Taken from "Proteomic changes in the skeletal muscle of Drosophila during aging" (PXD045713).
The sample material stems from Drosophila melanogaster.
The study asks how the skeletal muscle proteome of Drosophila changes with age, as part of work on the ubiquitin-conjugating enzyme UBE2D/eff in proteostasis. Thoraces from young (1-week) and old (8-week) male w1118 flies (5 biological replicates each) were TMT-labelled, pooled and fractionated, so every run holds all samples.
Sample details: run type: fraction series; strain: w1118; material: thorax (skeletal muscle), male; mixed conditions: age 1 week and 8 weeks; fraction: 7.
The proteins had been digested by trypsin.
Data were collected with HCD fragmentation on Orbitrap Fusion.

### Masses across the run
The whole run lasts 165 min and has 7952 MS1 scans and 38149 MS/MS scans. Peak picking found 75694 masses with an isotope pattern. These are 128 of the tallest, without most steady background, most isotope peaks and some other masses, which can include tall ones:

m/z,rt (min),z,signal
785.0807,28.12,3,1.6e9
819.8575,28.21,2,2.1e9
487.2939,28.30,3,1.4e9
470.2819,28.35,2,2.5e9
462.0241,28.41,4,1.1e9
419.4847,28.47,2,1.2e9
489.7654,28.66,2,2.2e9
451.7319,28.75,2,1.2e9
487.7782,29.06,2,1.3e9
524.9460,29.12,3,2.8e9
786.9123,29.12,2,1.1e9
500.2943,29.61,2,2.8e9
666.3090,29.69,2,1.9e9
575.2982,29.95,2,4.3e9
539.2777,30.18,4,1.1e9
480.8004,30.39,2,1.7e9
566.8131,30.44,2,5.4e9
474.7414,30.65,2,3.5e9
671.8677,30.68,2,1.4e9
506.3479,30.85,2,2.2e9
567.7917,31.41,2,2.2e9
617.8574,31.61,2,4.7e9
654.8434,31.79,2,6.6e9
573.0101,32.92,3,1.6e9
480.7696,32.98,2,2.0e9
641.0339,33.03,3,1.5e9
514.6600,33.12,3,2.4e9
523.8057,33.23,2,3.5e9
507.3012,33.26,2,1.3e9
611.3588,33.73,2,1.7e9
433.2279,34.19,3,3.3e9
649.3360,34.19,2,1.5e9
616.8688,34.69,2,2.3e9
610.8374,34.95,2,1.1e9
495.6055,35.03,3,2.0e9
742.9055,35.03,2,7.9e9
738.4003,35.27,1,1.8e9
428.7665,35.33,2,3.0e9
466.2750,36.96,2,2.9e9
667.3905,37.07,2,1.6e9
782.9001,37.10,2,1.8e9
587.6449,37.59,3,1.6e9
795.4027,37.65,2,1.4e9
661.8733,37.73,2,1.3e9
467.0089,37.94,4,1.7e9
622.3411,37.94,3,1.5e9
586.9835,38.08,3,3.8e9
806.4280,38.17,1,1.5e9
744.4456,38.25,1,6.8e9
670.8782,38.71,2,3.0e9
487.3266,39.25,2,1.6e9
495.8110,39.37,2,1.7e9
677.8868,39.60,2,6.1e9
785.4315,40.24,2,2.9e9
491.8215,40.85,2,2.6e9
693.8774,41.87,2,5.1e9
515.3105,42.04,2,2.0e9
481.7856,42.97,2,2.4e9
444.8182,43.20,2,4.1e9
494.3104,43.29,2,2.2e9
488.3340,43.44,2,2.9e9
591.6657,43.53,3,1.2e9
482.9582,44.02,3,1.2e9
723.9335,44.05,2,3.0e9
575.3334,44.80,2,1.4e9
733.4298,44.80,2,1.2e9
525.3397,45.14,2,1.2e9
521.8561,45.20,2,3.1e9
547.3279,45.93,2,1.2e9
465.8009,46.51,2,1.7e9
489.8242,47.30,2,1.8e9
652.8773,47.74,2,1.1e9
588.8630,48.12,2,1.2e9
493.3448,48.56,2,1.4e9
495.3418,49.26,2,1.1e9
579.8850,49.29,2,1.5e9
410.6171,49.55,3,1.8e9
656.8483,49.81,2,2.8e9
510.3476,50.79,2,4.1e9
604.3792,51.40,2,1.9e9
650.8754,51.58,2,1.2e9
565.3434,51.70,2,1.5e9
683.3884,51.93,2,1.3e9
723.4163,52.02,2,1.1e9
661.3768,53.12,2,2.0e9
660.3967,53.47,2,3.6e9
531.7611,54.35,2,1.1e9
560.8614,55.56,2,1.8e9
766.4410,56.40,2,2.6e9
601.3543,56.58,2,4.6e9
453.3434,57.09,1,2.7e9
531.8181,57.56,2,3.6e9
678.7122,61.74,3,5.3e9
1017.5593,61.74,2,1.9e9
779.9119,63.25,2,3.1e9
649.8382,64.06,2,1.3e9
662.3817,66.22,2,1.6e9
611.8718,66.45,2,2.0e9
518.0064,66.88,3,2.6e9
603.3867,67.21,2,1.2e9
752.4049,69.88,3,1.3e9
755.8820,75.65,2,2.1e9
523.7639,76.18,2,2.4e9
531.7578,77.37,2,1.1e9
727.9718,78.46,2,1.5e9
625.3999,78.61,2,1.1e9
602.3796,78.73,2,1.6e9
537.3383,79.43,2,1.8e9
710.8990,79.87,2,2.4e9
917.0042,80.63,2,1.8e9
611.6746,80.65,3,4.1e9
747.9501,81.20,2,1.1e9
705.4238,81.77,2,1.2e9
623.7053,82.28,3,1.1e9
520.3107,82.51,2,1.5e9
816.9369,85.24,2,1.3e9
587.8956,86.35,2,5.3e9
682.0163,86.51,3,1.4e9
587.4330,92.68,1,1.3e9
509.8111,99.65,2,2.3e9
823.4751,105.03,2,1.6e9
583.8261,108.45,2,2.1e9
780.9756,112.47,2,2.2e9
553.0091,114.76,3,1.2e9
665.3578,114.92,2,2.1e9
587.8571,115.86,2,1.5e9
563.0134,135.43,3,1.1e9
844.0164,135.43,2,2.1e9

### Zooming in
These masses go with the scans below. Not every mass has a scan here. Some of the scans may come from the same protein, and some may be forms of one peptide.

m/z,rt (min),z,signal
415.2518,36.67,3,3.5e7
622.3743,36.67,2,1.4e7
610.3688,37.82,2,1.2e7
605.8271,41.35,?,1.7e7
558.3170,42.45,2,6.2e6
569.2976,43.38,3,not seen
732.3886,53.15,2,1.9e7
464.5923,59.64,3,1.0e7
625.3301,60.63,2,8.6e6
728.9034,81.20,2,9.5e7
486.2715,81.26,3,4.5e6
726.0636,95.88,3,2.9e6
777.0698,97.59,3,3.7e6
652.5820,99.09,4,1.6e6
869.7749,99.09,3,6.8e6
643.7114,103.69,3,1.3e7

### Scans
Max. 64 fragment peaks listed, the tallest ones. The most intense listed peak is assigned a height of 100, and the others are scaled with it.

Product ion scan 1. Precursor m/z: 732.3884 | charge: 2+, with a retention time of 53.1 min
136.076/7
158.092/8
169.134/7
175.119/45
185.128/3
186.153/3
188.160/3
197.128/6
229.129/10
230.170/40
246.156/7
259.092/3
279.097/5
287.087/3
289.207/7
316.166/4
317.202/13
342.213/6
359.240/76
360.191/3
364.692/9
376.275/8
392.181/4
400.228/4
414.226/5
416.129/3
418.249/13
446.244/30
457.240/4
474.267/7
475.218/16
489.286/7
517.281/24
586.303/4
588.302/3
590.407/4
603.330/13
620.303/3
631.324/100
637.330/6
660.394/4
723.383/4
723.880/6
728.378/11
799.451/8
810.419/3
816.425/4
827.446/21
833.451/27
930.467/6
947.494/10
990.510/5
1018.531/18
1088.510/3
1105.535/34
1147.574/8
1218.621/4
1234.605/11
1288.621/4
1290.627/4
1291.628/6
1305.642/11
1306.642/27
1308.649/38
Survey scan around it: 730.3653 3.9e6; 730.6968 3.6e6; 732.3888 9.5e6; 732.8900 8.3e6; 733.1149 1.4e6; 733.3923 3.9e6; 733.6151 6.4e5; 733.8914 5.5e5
What each peak is: 136.076 (Imm-Y), 158.092 (y1-NH3), 169.134 (PV-CO internal), 175.119 (y1), 185.128 (LA internal), 197.128 (PV internal), 229.129 (y2-NH3), 230.170 (cleaved tag), 246.156 (y2), 279.097 (YD internal), 289.207 (a1), 317.202 (b1), 342.213 (y3-NH3), 359.240 (y3), 360.191 (y6-NH3^2+), 392.181 (YDL internal), 418.249 (a2), 446.244 (b2), 457.240 (y4-NH3), 474.267 (y4), 475.218 (PVYD internal), 489.286 (a3), 517.281 (b3), 588.302 (PVYDL internal), 603.330 (a4), 620.303 (y5-NH3), 631.324 (b4), 637.330 (y5), 723.383 (precursor-H2O^2+), 723.880 (precursor-NH3^2+), 728.378 (b5), 799.451 (a6), 810.419 (b6-NH3), 816.425 (y7-NH3), 827.446 (b6), 833.451 (y7), 930.467 (y8-NH3), 947.494 (y8), 990.510 (b7), 1018.531 (y9), 1088.510 (b8-NH3), 1105.535 (b8), 1147.574 (y10), 1218.621 (b9)
Shortlist:
1) (+229.16)-SEANPVYDLAR: confident, 99%

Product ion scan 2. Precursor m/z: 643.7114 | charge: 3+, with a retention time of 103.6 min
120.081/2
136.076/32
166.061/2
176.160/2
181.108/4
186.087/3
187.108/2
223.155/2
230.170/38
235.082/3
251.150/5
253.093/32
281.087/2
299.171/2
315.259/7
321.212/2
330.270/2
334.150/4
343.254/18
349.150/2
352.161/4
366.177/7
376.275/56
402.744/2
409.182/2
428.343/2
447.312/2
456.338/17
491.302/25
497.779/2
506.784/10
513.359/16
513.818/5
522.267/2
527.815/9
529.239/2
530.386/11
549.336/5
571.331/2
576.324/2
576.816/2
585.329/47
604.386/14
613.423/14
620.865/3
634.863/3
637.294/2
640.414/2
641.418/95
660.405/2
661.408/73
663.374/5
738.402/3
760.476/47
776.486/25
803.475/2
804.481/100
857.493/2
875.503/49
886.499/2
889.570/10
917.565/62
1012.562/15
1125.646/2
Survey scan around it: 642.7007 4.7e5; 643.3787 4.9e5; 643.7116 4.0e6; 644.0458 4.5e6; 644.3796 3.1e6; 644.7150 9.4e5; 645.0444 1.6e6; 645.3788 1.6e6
What each peak is: 136.076 (Imm-Y), 186.087 (GQ internal), 223.155 (LH-CO internal), 230.170 (cleaved tag), 251.150 (LH internal), 253.093 (HD internal), 299.171 (IGQ internal), 315.259 (a1), 343.254 (b1), 349.150 (GQY internal), 352.161 (HDV internal), 366.177 (LHD internal), 376.275 (y1), 409.182 (HDVG internal), 428.343 (a2), 456.338 (b2), 491.302 (y2), 497.779 (y7-H2O^2+), 506.784 (y7^2+), 513.359 (b3), 527.815 (b7^2+), 529.239 (YLHD internal), 576.324 (b8-H2O^2+), 576.816 (b8-NH3^2+), 585.329 (b8^2+), 604.386 (y3), 613.423 (a4), 634.863 (b9^2+), 641.418 (b4), 661.408 (y4), 663.374 (b10^2+), 760.476 (y5), 776.486 (a5), 804.481 (b5), 857.493 (y6-H2O), 875.503 (y6), 889.570 (a6), 917.565 (b6), 1012.562 (y7), 1125.646 (y8)
Shortlist:
1) (+229.16)-LIGQYLHDVGLDK(+229.16): confident, 99%

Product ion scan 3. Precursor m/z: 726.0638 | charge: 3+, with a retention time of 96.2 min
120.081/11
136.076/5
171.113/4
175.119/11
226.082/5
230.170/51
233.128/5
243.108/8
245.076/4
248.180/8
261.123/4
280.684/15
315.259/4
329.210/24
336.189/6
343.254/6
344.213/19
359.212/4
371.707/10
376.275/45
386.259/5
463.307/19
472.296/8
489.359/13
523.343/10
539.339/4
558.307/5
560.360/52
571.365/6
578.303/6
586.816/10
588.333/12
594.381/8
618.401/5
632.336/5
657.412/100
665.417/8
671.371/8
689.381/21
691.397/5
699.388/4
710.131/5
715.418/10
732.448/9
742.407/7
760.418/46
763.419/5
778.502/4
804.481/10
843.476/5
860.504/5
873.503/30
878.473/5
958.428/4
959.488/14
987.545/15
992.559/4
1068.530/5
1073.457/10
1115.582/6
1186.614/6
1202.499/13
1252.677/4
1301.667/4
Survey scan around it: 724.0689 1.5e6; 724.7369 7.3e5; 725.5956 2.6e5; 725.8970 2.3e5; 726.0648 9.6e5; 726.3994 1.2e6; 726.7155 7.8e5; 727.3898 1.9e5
What each peak is: 120.081 (Imm-F), 230.170 (cleaved tag), 243.108 (NQ internal), 280.684 (y3^2+), 329.210 (y4^2+), 344.213 (b1), 376.275 (y1), 463.307 (y2), 560.360 (y3), 586.816 (y9-NH3^2+), 588.333 (b3), 657.412 (y4), 671.371 (b4-H2O), 689.381 (b4), 742.407 (b5-H2O), 760.418 (b5), 804.481 (y5), 873.503 (b6), 987.545 (b7), 1301.667 (b10)
Shortlist:
1) (+229.16)-NPFTALNQGEAFPPSK(+229.16): confident, 99%

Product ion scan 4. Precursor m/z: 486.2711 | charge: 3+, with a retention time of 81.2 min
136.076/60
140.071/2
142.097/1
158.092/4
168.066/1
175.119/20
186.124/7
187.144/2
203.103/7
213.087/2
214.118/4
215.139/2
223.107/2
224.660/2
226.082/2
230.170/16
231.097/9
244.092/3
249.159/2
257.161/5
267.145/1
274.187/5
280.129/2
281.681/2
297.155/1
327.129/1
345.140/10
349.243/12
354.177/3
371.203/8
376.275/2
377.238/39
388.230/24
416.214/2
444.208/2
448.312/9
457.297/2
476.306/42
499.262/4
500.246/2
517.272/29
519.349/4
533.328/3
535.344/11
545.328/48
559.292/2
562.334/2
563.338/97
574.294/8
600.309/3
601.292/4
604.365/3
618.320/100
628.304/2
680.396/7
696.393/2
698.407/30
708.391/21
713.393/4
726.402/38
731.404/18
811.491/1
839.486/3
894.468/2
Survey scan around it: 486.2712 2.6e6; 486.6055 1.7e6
What each peak is: 136.076 (Imm-Y), 158.092 (y1-NH3), 175.119 (y1), 186.124 (NV-CO internal), 187.144 (IT-CO internal), 203.103 (TE-CO internal), 213.087 (TE-H2O internal), 214.118 (NV internal), 215.139 (IT internal), 226.082 (EN-H2O internal), 230.170 (cleaved tag), 231.097 (TE internal), 244.092 (EN internal), 257.161 (y2-NH3), 274.187 (y2), 327.129 (TEN-H2O internal), 345.140 (TEN internal), 349.243 (a1), 371.203 (y3-NH3), 377.238 (b1), 388.230 (y3), 444.208 (TENV internal), 448.312 (a2), 476.306 (b2), 499.262 (y4-H2O), 500.246 (y4-NH3), 517.272 (y4), 535.344 (a3), 545.328 (b3-H2O), 563.338 (b3), 600.309 (y5-H2O), 601.292 (y5-NH3), 618.320 (y5), 698.407 (a4), 708.391 (b4-H2O), 713.393 (y6-H2O), 726.402 (b4), 731.404 (y6), 811.491 (a5), 839.486 (b5), 894.468 (y7)
Shortlist:
1) (+229.16)-FVSYITENVR: confident, 99%

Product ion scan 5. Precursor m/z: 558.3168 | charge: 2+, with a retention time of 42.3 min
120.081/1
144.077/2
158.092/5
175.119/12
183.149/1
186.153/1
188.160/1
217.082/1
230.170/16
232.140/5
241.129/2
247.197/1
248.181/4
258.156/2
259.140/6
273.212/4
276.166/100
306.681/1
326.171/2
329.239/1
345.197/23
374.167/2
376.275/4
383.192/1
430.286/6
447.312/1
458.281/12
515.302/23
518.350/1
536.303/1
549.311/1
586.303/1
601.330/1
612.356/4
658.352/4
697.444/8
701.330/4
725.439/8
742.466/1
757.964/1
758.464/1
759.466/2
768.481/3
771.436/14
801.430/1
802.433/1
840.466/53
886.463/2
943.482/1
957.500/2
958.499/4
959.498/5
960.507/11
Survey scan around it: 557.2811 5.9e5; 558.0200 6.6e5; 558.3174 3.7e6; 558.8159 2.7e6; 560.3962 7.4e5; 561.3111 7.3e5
What each peak is: 158.092 (y1-NH3), 175.119 (y1), 217.082 (DT internal), 230.170 (cleaved tag), 258.156 (y2-H2O), 259.140 (y2-NH3), 276.166 (y2), 326.171 (PID internal), 345.197 (b1), 374.167 (y3-NH3), 383.192 (GPID internal), 430.286 (a2), 458.281 (b2), 515.302 (b3), 549.311 (precursor-H2O^2+), 601.330 (y5), 612.356 (b4), 658.352 (y6), 697.444 (a5), 725.439 (b5), 771.436 (y7), 840.466 (b6)
Shortlist:
1) (+229.16)-DLGPIDTR: confident, 99%

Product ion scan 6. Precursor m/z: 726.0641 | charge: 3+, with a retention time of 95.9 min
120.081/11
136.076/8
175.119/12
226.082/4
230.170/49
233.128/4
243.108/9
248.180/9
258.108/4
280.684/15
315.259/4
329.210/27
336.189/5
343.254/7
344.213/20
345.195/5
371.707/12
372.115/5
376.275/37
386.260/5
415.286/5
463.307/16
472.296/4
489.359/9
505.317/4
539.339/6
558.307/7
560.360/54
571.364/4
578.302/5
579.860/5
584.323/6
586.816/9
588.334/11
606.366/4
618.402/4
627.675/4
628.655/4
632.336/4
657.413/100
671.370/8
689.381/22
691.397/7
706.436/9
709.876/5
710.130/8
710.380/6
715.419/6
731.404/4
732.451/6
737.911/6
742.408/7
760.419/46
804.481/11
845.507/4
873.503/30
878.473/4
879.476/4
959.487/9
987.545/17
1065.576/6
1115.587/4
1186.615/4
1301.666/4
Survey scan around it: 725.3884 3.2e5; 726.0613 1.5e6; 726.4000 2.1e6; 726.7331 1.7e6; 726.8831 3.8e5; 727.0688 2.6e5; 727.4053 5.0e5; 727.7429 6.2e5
Same precursor as scan 3 and at about the same time. Recurring here: scan 3's b10, y1, y2, y3, y3^2+, y4, y4^2+ and y5.
What each peak is: 120.081 (Imm-F), 230.170 (cleaved tag), 243.108 (NQ internal), 258.108 (GEA internal), 280.684 (y3^2+), 329.210 (y4^2+), 344.213 (b1), 376.275 (y1), 463.307 (y2), 560.360 (y3), 586.816 (y9-NH3^2+), 588.334 (b3), 657.413 (y4), 671.370 (b4-H2O), 689.381 (b4), 742.408 (b5-H2O), 760.419 (b5), 804.481 (y5), 845.507 (a6), 873.503 (b6), 987.545 (b7), 1301.666 (b10)
Shortlist:
1) (+229.16)-NPFTALNQGEAFPPSK(+229.16): confident, 99%

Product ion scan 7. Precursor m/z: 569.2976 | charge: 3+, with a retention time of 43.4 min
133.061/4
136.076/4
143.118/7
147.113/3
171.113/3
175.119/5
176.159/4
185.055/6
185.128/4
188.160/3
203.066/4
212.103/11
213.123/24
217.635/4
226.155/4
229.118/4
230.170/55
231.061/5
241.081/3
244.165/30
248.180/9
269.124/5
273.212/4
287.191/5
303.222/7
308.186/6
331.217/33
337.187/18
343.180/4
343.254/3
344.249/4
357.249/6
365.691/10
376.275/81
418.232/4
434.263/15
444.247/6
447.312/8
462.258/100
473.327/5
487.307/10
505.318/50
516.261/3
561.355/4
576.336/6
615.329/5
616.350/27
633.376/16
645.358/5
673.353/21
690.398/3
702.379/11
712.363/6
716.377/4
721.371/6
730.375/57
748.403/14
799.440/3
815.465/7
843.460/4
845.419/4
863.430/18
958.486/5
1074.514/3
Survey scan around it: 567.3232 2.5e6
What each peak is: 143.118 (GL-CO internal), 171.113 (GL internal), 203.066 (DD-CO internal), 212.103 (PN internal), 229.118 (LD internal), 230.170 (cleaved tag), 231.061 (DD internal), 269.124 (PNG internal), 303.222 (a1), 308.186 (y3-H2O^2+), 331.217 (b1), 376.275 (y1), 434.263 (a2), 444.247 (b2-H2O), 462.258 (b2), 487.307 (y2-H2O), 505.318 (y2), 616.350 (y3-NH3), 633.376 (y3), 645.358 (a4), 673.353 (b4), 702.379 (a5), 712.363 (b5-H2O), 730.375 (b5), 748.403 (y4), 815.465 (a6), 843.460 (b6), 845.419 (y5-H2O), 863.430 (y5), 958.486 (b7)
Shortlist:
1) (+229.16)-TMPNGLDDQEK(+229.16): confident, 99%

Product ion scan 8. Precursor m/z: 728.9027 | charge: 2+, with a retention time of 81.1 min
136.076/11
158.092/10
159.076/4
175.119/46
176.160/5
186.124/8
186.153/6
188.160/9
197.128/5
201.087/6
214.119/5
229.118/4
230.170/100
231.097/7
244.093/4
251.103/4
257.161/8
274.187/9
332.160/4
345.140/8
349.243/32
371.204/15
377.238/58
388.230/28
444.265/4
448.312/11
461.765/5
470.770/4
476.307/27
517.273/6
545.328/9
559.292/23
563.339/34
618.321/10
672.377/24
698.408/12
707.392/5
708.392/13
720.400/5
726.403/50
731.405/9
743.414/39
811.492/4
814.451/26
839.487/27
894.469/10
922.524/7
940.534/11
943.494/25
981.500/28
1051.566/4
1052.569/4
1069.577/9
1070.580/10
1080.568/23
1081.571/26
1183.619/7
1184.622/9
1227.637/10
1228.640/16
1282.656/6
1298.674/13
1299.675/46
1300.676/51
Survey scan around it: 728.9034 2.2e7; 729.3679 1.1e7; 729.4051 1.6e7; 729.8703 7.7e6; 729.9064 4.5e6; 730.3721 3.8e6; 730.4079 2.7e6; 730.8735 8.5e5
The same neutral mass as scan 4, at another charge and at about the same time. Recurring here: scan 4's b5, y1, y2, y3, y4, y5, y6 and y7.
What each peak is: 136.076 (Imm-Y), 158.092 (y1-NH3), 175.119 (y1), 186.124 (NV-CO internal), 214.119 (NV internal), 230.170 (cleaved tag), 231.097 (TE internal), 244.093 (EN internal), 251.103 (SY internal), 257.161 (y2-NH3), 274.187 (y2), 345.140 (TEN internal), 349.243 (a1), 371.204 (y3-NH3), 377.238 (b1), 388.230 (y3), 448.312 (a2), 476.307 (b2), 517.273 (y4), 545.328 (b3-H2O), 563.339 (b3), 618.321 (y5), 698.408 (a4), 708.392 (b4-H2O), 726.403 (b4), 731.405 (y6), 811.492 (a5), 839.487 (b5), 894.469 (y7), 922.524 (b6-H2O), 940.534 (b6), 981.500 (y8), 1051.566 (b7-H2O), 1052.569 (b7-H2O isotope), 1069.577 (b7), 1070.580 (b7 isotope), 1080.568 (y9), 1081.571 (y9 isotope), 1183.619 (b8), 1184.622 (b8 isotope)
Shortlist:
1) (+229.16)-FVSYITENVR: confident, 99%

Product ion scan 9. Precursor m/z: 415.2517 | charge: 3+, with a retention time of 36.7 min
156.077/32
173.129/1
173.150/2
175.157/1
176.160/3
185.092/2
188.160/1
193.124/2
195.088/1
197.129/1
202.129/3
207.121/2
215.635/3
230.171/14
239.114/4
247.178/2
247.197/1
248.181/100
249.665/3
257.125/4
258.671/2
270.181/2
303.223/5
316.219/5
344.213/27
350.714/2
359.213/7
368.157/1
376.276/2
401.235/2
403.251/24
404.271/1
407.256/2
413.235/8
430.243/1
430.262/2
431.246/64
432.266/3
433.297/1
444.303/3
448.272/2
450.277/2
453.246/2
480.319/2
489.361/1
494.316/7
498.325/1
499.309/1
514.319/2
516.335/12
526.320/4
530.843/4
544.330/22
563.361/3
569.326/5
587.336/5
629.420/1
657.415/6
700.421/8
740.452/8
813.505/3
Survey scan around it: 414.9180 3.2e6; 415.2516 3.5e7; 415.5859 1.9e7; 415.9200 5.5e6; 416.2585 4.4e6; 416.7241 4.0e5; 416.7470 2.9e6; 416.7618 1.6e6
What each peak is: 316.219 (a1), 344.213 (b1), 350.714 (b4^2+), 403.251 (a2), 407.256 (b5^2+), 413.235 (b2-H2O), 431.246 (b2), 526.320 (b7-H2O^2+), 544.330 (y4), 569.326 (b3-H2O), 587.336 (b3), 657.415 (y5), 700.421 (b4), 813.505 (b5)
Shortlist:
1) (+229.16)-NSRILQQR: likely, 75%

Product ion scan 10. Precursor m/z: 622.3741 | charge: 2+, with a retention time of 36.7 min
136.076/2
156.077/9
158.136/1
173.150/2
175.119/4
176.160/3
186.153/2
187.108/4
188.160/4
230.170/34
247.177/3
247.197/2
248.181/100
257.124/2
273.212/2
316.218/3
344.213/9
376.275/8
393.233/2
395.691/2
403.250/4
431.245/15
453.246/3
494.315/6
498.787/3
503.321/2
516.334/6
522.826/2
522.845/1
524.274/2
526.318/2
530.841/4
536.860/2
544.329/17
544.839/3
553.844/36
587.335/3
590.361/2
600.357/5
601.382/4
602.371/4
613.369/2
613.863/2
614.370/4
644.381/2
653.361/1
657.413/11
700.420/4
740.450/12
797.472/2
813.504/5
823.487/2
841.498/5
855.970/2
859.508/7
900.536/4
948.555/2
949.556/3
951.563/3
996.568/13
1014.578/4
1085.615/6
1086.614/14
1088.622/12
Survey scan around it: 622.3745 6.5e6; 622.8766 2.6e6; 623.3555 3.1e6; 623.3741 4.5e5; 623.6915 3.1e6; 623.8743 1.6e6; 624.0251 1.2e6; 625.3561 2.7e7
What each peak is: 175.119 (y1), 230.170 (cleaved tag), 316.218 (a1), 344.213 (b1), 403.250 (a2), 431.245 (b2), 526.318 (b7-H2O^2+), 544.329 (y4), 587.335 (b3), 613.369 (precursor-H2O^2+), 613.863 (precursor-NH3^2+), 657.413 (y5), 700.420 (b4), 813.504 (b5), 900.536 (y7)
Shortlist:
1) (+229.16)-NSRILQQR: probable, 95%

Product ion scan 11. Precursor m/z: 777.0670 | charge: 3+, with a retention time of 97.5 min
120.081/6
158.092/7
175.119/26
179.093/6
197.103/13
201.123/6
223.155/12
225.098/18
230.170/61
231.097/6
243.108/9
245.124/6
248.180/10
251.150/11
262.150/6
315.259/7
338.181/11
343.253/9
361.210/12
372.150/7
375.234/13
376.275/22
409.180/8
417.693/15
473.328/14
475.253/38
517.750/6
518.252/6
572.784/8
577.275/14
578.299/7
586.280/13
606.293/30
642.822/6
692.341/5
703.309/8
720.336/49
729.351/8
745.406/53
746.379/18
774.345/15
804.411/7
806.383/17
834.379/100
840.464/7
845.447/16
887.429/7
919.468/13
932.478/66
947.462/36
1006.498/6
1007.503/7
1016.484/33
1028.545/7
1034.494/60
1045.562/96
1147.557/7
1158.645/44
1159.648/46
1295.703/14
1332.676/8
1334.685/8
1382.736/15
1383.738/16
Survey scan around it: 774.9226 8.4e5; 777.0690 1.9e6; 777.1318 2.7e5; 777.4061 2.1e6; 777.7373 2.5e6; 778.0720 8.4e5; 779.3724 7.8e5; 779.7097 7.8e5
What each peak is: 158.092 (y1-NH3), 175.119 (y1), 197.103 (SH-CO internal), 201.123 (IS internal), 223.155 (HL-CO internal), 225.098 (SH internal), 230.170 (cleaved tag), 243.108 (NQ internal), 245.124 (y2-NH3), 251.150 (HL internal), 262.150 (y2), 338.181 (ISH internal), 361.210 (b1), 372.150 (NQE internal), 375.234 (y3), 475.253 (b2), 577.275 (b8-H2O^2+), 578.299 (a3), 586.280 (b8^2+), 606.293 (b3), 642.822 (b9^2+), 692.341 (a4), 703.309 (b4-NH3), 720.336 (b4), 729.351 (y6-NH3), 746.379 (y6), 806.383 (a5), 834.379 (b5), 845.447 (y7), 919.468 (y16-NH3^2+), 932.478 (y8), 947.462 (b6), 1006.498 (a7), 1007.503 (a7 isotope), 1016.484 (b7-H2O), 1028.545 (y9-NH3), 1034.494 (b7), 1045.562 (y9), 1158.645 (y10), 1159.648 (y10 isotope), 1295.703 (y11), 1382.736 (y12), 1383.738 (y12 isotope)
Shortlist:
1) (+229.16)-MNMNNISHLLSVNQELSR: confident, 99%

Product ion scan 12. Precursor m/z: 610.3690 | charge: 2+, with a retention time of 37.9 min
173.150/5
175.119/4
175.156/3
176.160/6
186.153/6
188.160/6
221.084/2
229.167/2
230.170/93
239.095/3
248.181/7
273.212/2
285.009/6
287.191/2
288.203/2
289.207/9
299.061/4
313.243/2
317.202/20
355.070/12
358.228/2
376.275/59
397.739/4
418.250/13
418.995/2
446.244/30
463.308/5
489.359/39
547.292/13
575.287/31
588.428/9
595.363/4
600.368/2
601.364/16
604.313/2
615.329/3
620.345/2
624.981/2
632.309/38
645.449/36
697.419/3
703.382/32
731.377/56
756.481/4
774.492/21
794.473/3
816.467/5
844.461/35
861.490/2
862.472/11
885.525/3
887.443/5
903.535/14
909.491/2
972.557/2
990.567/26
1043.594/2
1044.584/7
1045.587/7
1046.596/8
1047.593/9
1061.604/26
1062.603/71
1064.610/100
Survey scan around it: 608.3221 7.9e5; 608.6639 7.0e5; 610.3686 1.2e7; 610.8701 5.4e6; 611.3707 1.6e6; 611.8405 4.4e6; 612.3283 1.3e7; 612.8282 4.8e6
What each peak is: 230.170 (cleaved tag), 289.207 (a1), 317.202 (b1), 376.275 (y1), 418.250 (a2), 446.244 (b2), 489.359 (y2), 547.292 (a3), 575.287 (b3), 588.428 (y3), 601.364 (precursor-H2O^2+), 604.313 (a4), 632.309 (b4), 645.449 (y4), 703.382 (a5), 731.377 (b5), 756.481 (y5-H2O), 774.492 (y5), 816.467 (a6), 844.461 (b6), 885.525 (y6-H2O), 903.535 (y6)
Shortlist:
1) (+229.16)-SEEGVLK(+229.16): confident, 99%

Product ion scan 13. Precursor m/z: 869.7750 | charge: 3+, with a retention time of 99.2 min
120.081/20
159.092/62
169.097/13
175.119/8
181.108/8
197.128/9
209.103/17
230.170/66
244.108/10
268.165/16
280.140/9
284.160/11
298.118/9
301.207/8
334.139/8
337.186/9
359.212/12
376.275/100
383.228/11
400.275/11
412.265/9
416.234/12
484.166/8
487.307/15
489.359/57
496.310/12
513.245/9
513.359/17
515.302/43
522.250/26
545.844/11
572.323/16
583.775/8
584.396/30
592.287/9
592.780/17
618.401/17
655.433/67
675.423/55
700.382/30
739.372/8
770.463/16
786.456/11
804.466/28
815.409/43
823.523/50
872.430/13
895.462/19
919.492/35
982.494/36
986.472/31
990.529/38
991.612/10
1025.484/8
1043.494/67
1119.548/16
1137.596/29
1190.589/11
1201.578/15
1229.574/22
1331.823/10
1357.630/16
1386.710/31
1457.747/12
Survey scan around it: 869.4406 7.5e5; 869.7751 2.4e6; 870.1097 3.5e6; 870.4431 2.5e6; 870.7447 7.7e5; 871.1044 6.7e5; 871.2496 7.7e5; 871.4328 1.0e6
What each peak is: 120.081 (Imm-F), 159.092 (Imm-W), 230.170 (cleaved tag), 244.108 (GW internal), 334.139 (FAD internal), 359.212 (b1), 376.275 (y1), 416.234 (b2), 487.307 (a3), 489.359 (y2), 515.302 (b3), 572.323 (b4), 618.401 (y3), 675.423 (y4), 700.382 (b5), 786.456 (y5-H2O), 804.466 (y5), 815.409 (b6), 872.430 (b7), 919.492 (y6), 986.472 (b8), 990.529 (y7), 1025.484 (b9-H2O), 1043.494 (b9), 1137.596 (y8), 1201.578 (a10), 1229.574 (b10), 1357.630 (b11)
Shortlist:
1) (+229.16)-EGVGQDGNGWQIFADEGEIK(+229.16): confident, 99%

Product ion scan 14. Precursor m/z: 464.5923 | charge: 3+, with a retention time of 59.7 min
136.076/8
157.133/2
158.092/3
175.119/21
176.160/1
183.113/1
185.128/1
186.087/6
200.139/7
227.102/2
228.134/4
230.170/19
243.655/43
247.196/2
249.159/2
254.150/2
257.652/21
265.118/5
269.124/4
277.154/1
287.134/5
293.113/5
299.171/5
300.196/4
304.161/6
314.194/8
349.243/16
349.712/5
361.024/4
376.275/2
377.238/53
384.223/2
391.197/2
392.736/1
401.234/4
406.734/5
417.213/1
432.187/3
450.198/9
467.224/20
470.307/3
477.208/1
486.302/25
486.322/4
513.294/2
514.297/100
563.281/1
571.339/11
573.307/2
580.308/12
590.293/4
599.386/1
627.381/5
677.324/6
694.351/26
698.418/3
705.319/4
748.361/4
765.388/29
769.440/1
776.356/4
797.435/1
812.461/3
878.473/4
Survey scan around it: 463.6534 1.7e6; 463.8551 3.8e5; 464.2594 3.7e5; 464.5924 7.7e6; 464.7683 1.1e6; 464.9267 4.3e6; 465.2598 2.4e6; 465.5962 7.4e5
What each peak is: 136.076 (Imm-Y), 157.133 (LA-CO internal), 158.092 (y1-NH3), 175.119 (y1), 185.128 (LA internal), 186.087 (AN internal), 200.139 (NI-CO internal), 228.134 (NI internal), 230.170 (cleaved tag), 249.159 (IY-CO internal), 257.652 (b2^2+), 265.118 (YE-CO internal), 277.154 (IY internal), 287.134 (y2-NH3), 293.113 (YE internal), 299.171 (LAN internal), 304.161 (y2), 314.194 (b3^2+), 349.243 (a1), 349.712 (b4^2+), 377.238 (b1), 391.197 (NIY internal), 406.734 (b5^2+), 450.198 (y3-NH3), 467.224 (y3), 486.302 (a2), 514.297 (b2), 563.281 (y4-NH3), 580.308 (y4), 599.386 (a3), 627.381 (b3), 677.324 (y5-NH3), 694.351 (y5), 698.418 (b4), 748.361 (y6-NH3), 765.388 (y6), 812.461 (b5), 878.473 (y7)
Shortlist:
1) (+229.16)-FHLANIYER: confident, 99%

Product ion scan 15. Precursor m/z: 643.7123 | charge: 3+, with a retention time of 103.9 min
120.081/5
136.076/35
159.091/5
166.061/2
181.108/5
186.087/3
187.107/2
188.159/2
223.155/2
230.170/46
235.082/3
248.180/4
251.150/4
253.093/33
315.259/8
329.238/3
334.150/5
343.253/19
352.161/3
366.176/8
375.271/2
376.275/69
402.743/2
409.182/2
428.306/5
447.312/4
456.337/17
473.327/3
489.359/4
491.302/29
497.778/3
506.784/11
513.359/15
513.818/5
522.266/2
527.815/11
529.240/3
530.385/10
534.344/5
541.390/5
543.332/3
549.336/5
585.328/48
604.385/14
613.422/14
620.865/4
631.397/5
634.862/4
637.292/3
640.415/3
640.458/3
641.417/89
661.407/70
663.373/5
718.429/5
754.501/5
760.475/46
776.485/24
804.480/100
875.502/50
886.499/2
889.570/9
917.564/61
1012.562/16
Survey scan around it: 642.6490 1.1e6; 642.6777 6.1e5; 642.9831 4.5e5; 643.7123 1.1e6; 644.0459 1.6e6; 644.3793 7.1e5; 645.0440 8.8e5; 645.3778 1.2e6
The same precursor as scan 2 and at about the same time. Shared peaks include scan 2's y1, y2, y3, y4, y5, y6, y7 and y7^2+.
What each peak is: 136.076 (Imm-Y), 186.087 (GQ internal), 223.155 (LH-CO internal), 230.170 (cleaved tag), 251.150 (LH internal), 253.093 (HD internal), 315.259 (a1), 343.253 (b1), 352.161 (HDV internal), 366.176 (LHD internal), 376.275 (y1), 409.182 (HDVG internal), 456.337 (b2), 491.302 (y2), 497.778 (y7-H2O^2+), 506.784 (y7^2+), 513.359 (b3), 527.815 (b7^2+), 529.240 (YLHD internal), 585.328 (b8^2+), 604.385 (y3), 613.422 (a4), 634.862 (b9^2+), 641.417 (b4), 661.407 (y4), 663.373 (b10^2+), 760.475 (y5), 776.485 (a5), 804.480 (b5), 875.502 (y6), 889.570 (a6), 917.564 (b6), 1012.562 (y7)
Shortlist:
1) (+229.16)-LIGQYLHDVGLDK(+229.16): confident, 99%

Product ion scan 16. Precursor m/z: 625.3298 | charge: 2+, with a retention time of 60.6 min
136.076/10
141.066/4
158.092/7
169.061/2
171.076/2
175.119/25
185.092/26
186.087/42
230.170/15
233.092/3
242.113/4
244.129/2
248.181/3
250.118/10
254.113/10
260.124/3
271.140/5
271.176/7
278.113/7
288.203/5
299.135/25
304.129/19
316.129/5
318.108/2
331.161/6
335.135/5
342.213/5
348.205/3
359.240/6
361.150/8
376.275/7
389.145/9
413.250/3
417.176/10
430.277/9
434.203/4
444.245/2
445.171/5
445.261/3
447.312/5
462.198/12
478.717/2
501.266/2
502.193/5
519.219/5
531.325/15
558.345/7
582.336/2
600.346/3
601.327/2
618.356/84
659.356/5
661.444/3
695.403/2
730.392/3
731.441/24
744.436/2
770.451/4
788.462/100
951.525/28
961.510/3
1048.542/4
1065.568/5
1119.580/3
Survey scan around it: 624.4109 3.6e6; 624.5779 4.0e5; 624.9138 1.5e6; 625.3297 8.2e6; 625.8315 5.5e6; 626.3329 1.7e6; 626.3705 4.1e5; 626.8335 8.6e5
What each peak is: 136.076 (Imm-Y), 158.092 (y1-NH3), 175.119 (y1), 185.092 (b2), 186.087 (AN internal), 242.113 (STA-H2O internal), 244.129 (TAA internal), 250.118 (NY-CO internal), 260.124 (STA internal), 271.140 (a3), 271.176 (y2-NH3), 278.113 (NY internal), 288.203 (y2), 299.135 (b3), 331.161 (STAA internal), 335.135 (NYG internal), 342.213 (y3-NH3), 359.240 (y3), 413.250 (y4-NH3), 430.277 (y4), 434.203 (a4), 445.171 (b4-NH3), 462.198 (b4), 502.193 (b5-NH3), 519.219 (b5), 531.325 (y5), 600.346 (y6-H2O), 601.327 (y6-NH3), 618.356 (y6), 731.441 (y7), 770.451 (y8-H2O), 788.462 (y8), 951.525 (y9), 1048.542 (y10-NH3), 1065.568 (y10), 1119.580 (y11-NH3)
Shortlist:
1) (+42.01)-AANYGISTAALR: confident, 99%

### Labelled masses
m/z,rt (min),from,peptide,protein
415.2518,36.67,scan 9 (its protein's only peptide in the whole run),(+229.16)-NSRILQQR (uncertain),"fs(1)M3, if the peptide is right (rests on one peptide)"
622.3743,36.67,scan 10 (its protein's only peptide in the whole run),(+229.16)-NSRILQQR,fs(1)M3 (rests on one peptide)
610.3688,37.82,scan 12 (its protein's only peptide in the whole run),(+229.16)-SEEGVLK(+229.16),Cpr65Ax2 (rests on one peptide)
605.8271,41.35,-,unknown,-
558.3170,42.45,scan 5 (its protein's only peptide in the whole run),(+229.16)-DLGPIDTR,mRpL30 (rests on one peptide)
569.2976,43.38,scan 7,(+229.16)-TMPNGLDDQEK(+229.16),RE65032p (Q6AWP5)
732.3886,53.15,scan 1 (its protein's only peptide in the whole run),(+229.16)-SEANPVYDLAR,DUF753 domain-containing protein (Q8MLU9) (rests on one peptide)
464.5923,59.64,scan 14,(+229.16)-FHLANIYER,CSN4
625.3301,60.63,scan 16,(+42.01)-AANYGISTAALR,CSN4
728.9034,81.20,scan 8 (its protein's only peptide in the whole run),(+229.16)-FVSYITENVR,ACSL1 (rests on one peptide)
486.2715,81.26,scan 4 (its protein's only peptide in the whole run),(+229.16)-FVSYITENVR,ACSL1 (rests on one peptide)
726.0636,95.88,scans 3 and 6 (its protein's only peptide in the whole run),(+229.16)-NPFTALNQGEAFPPSK(+229.16),yellow-e (rests on one peptide)
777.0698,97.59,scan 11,(+229.16)-MNMNNISHLLSVNQELSR,RE65032p (Q6AWP5)
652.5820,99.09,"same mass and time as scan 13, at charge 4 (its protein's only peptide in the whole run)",(+229.16)-EGVGQDGNGWQIFADEGEIK(+229.16),cert (rests on one peptide)
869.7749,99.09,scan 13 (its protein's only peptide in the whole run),(+229.16)-EGVGQDGNGWQIFADEGEIK(+229.16),cert (rests on one peptide)
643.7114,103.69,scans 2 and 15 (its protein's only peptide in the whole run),(+229.16)-LIGQYLHDVGLDK(+229.16),CG7611 (rests on one peptide)

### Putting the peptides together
- Scans 7 and 11: 2 peptides of RE65032p (Q6AWP5). These scans cover residues 40-50 and 422-439 of its 841 residues.
- Scans 14 and 16: 2 peptides of COP9 signalosome complex subunit 4 (CSN4, Q9V345). These scans cover residues 2-13 and 115-123 of its 407 residues.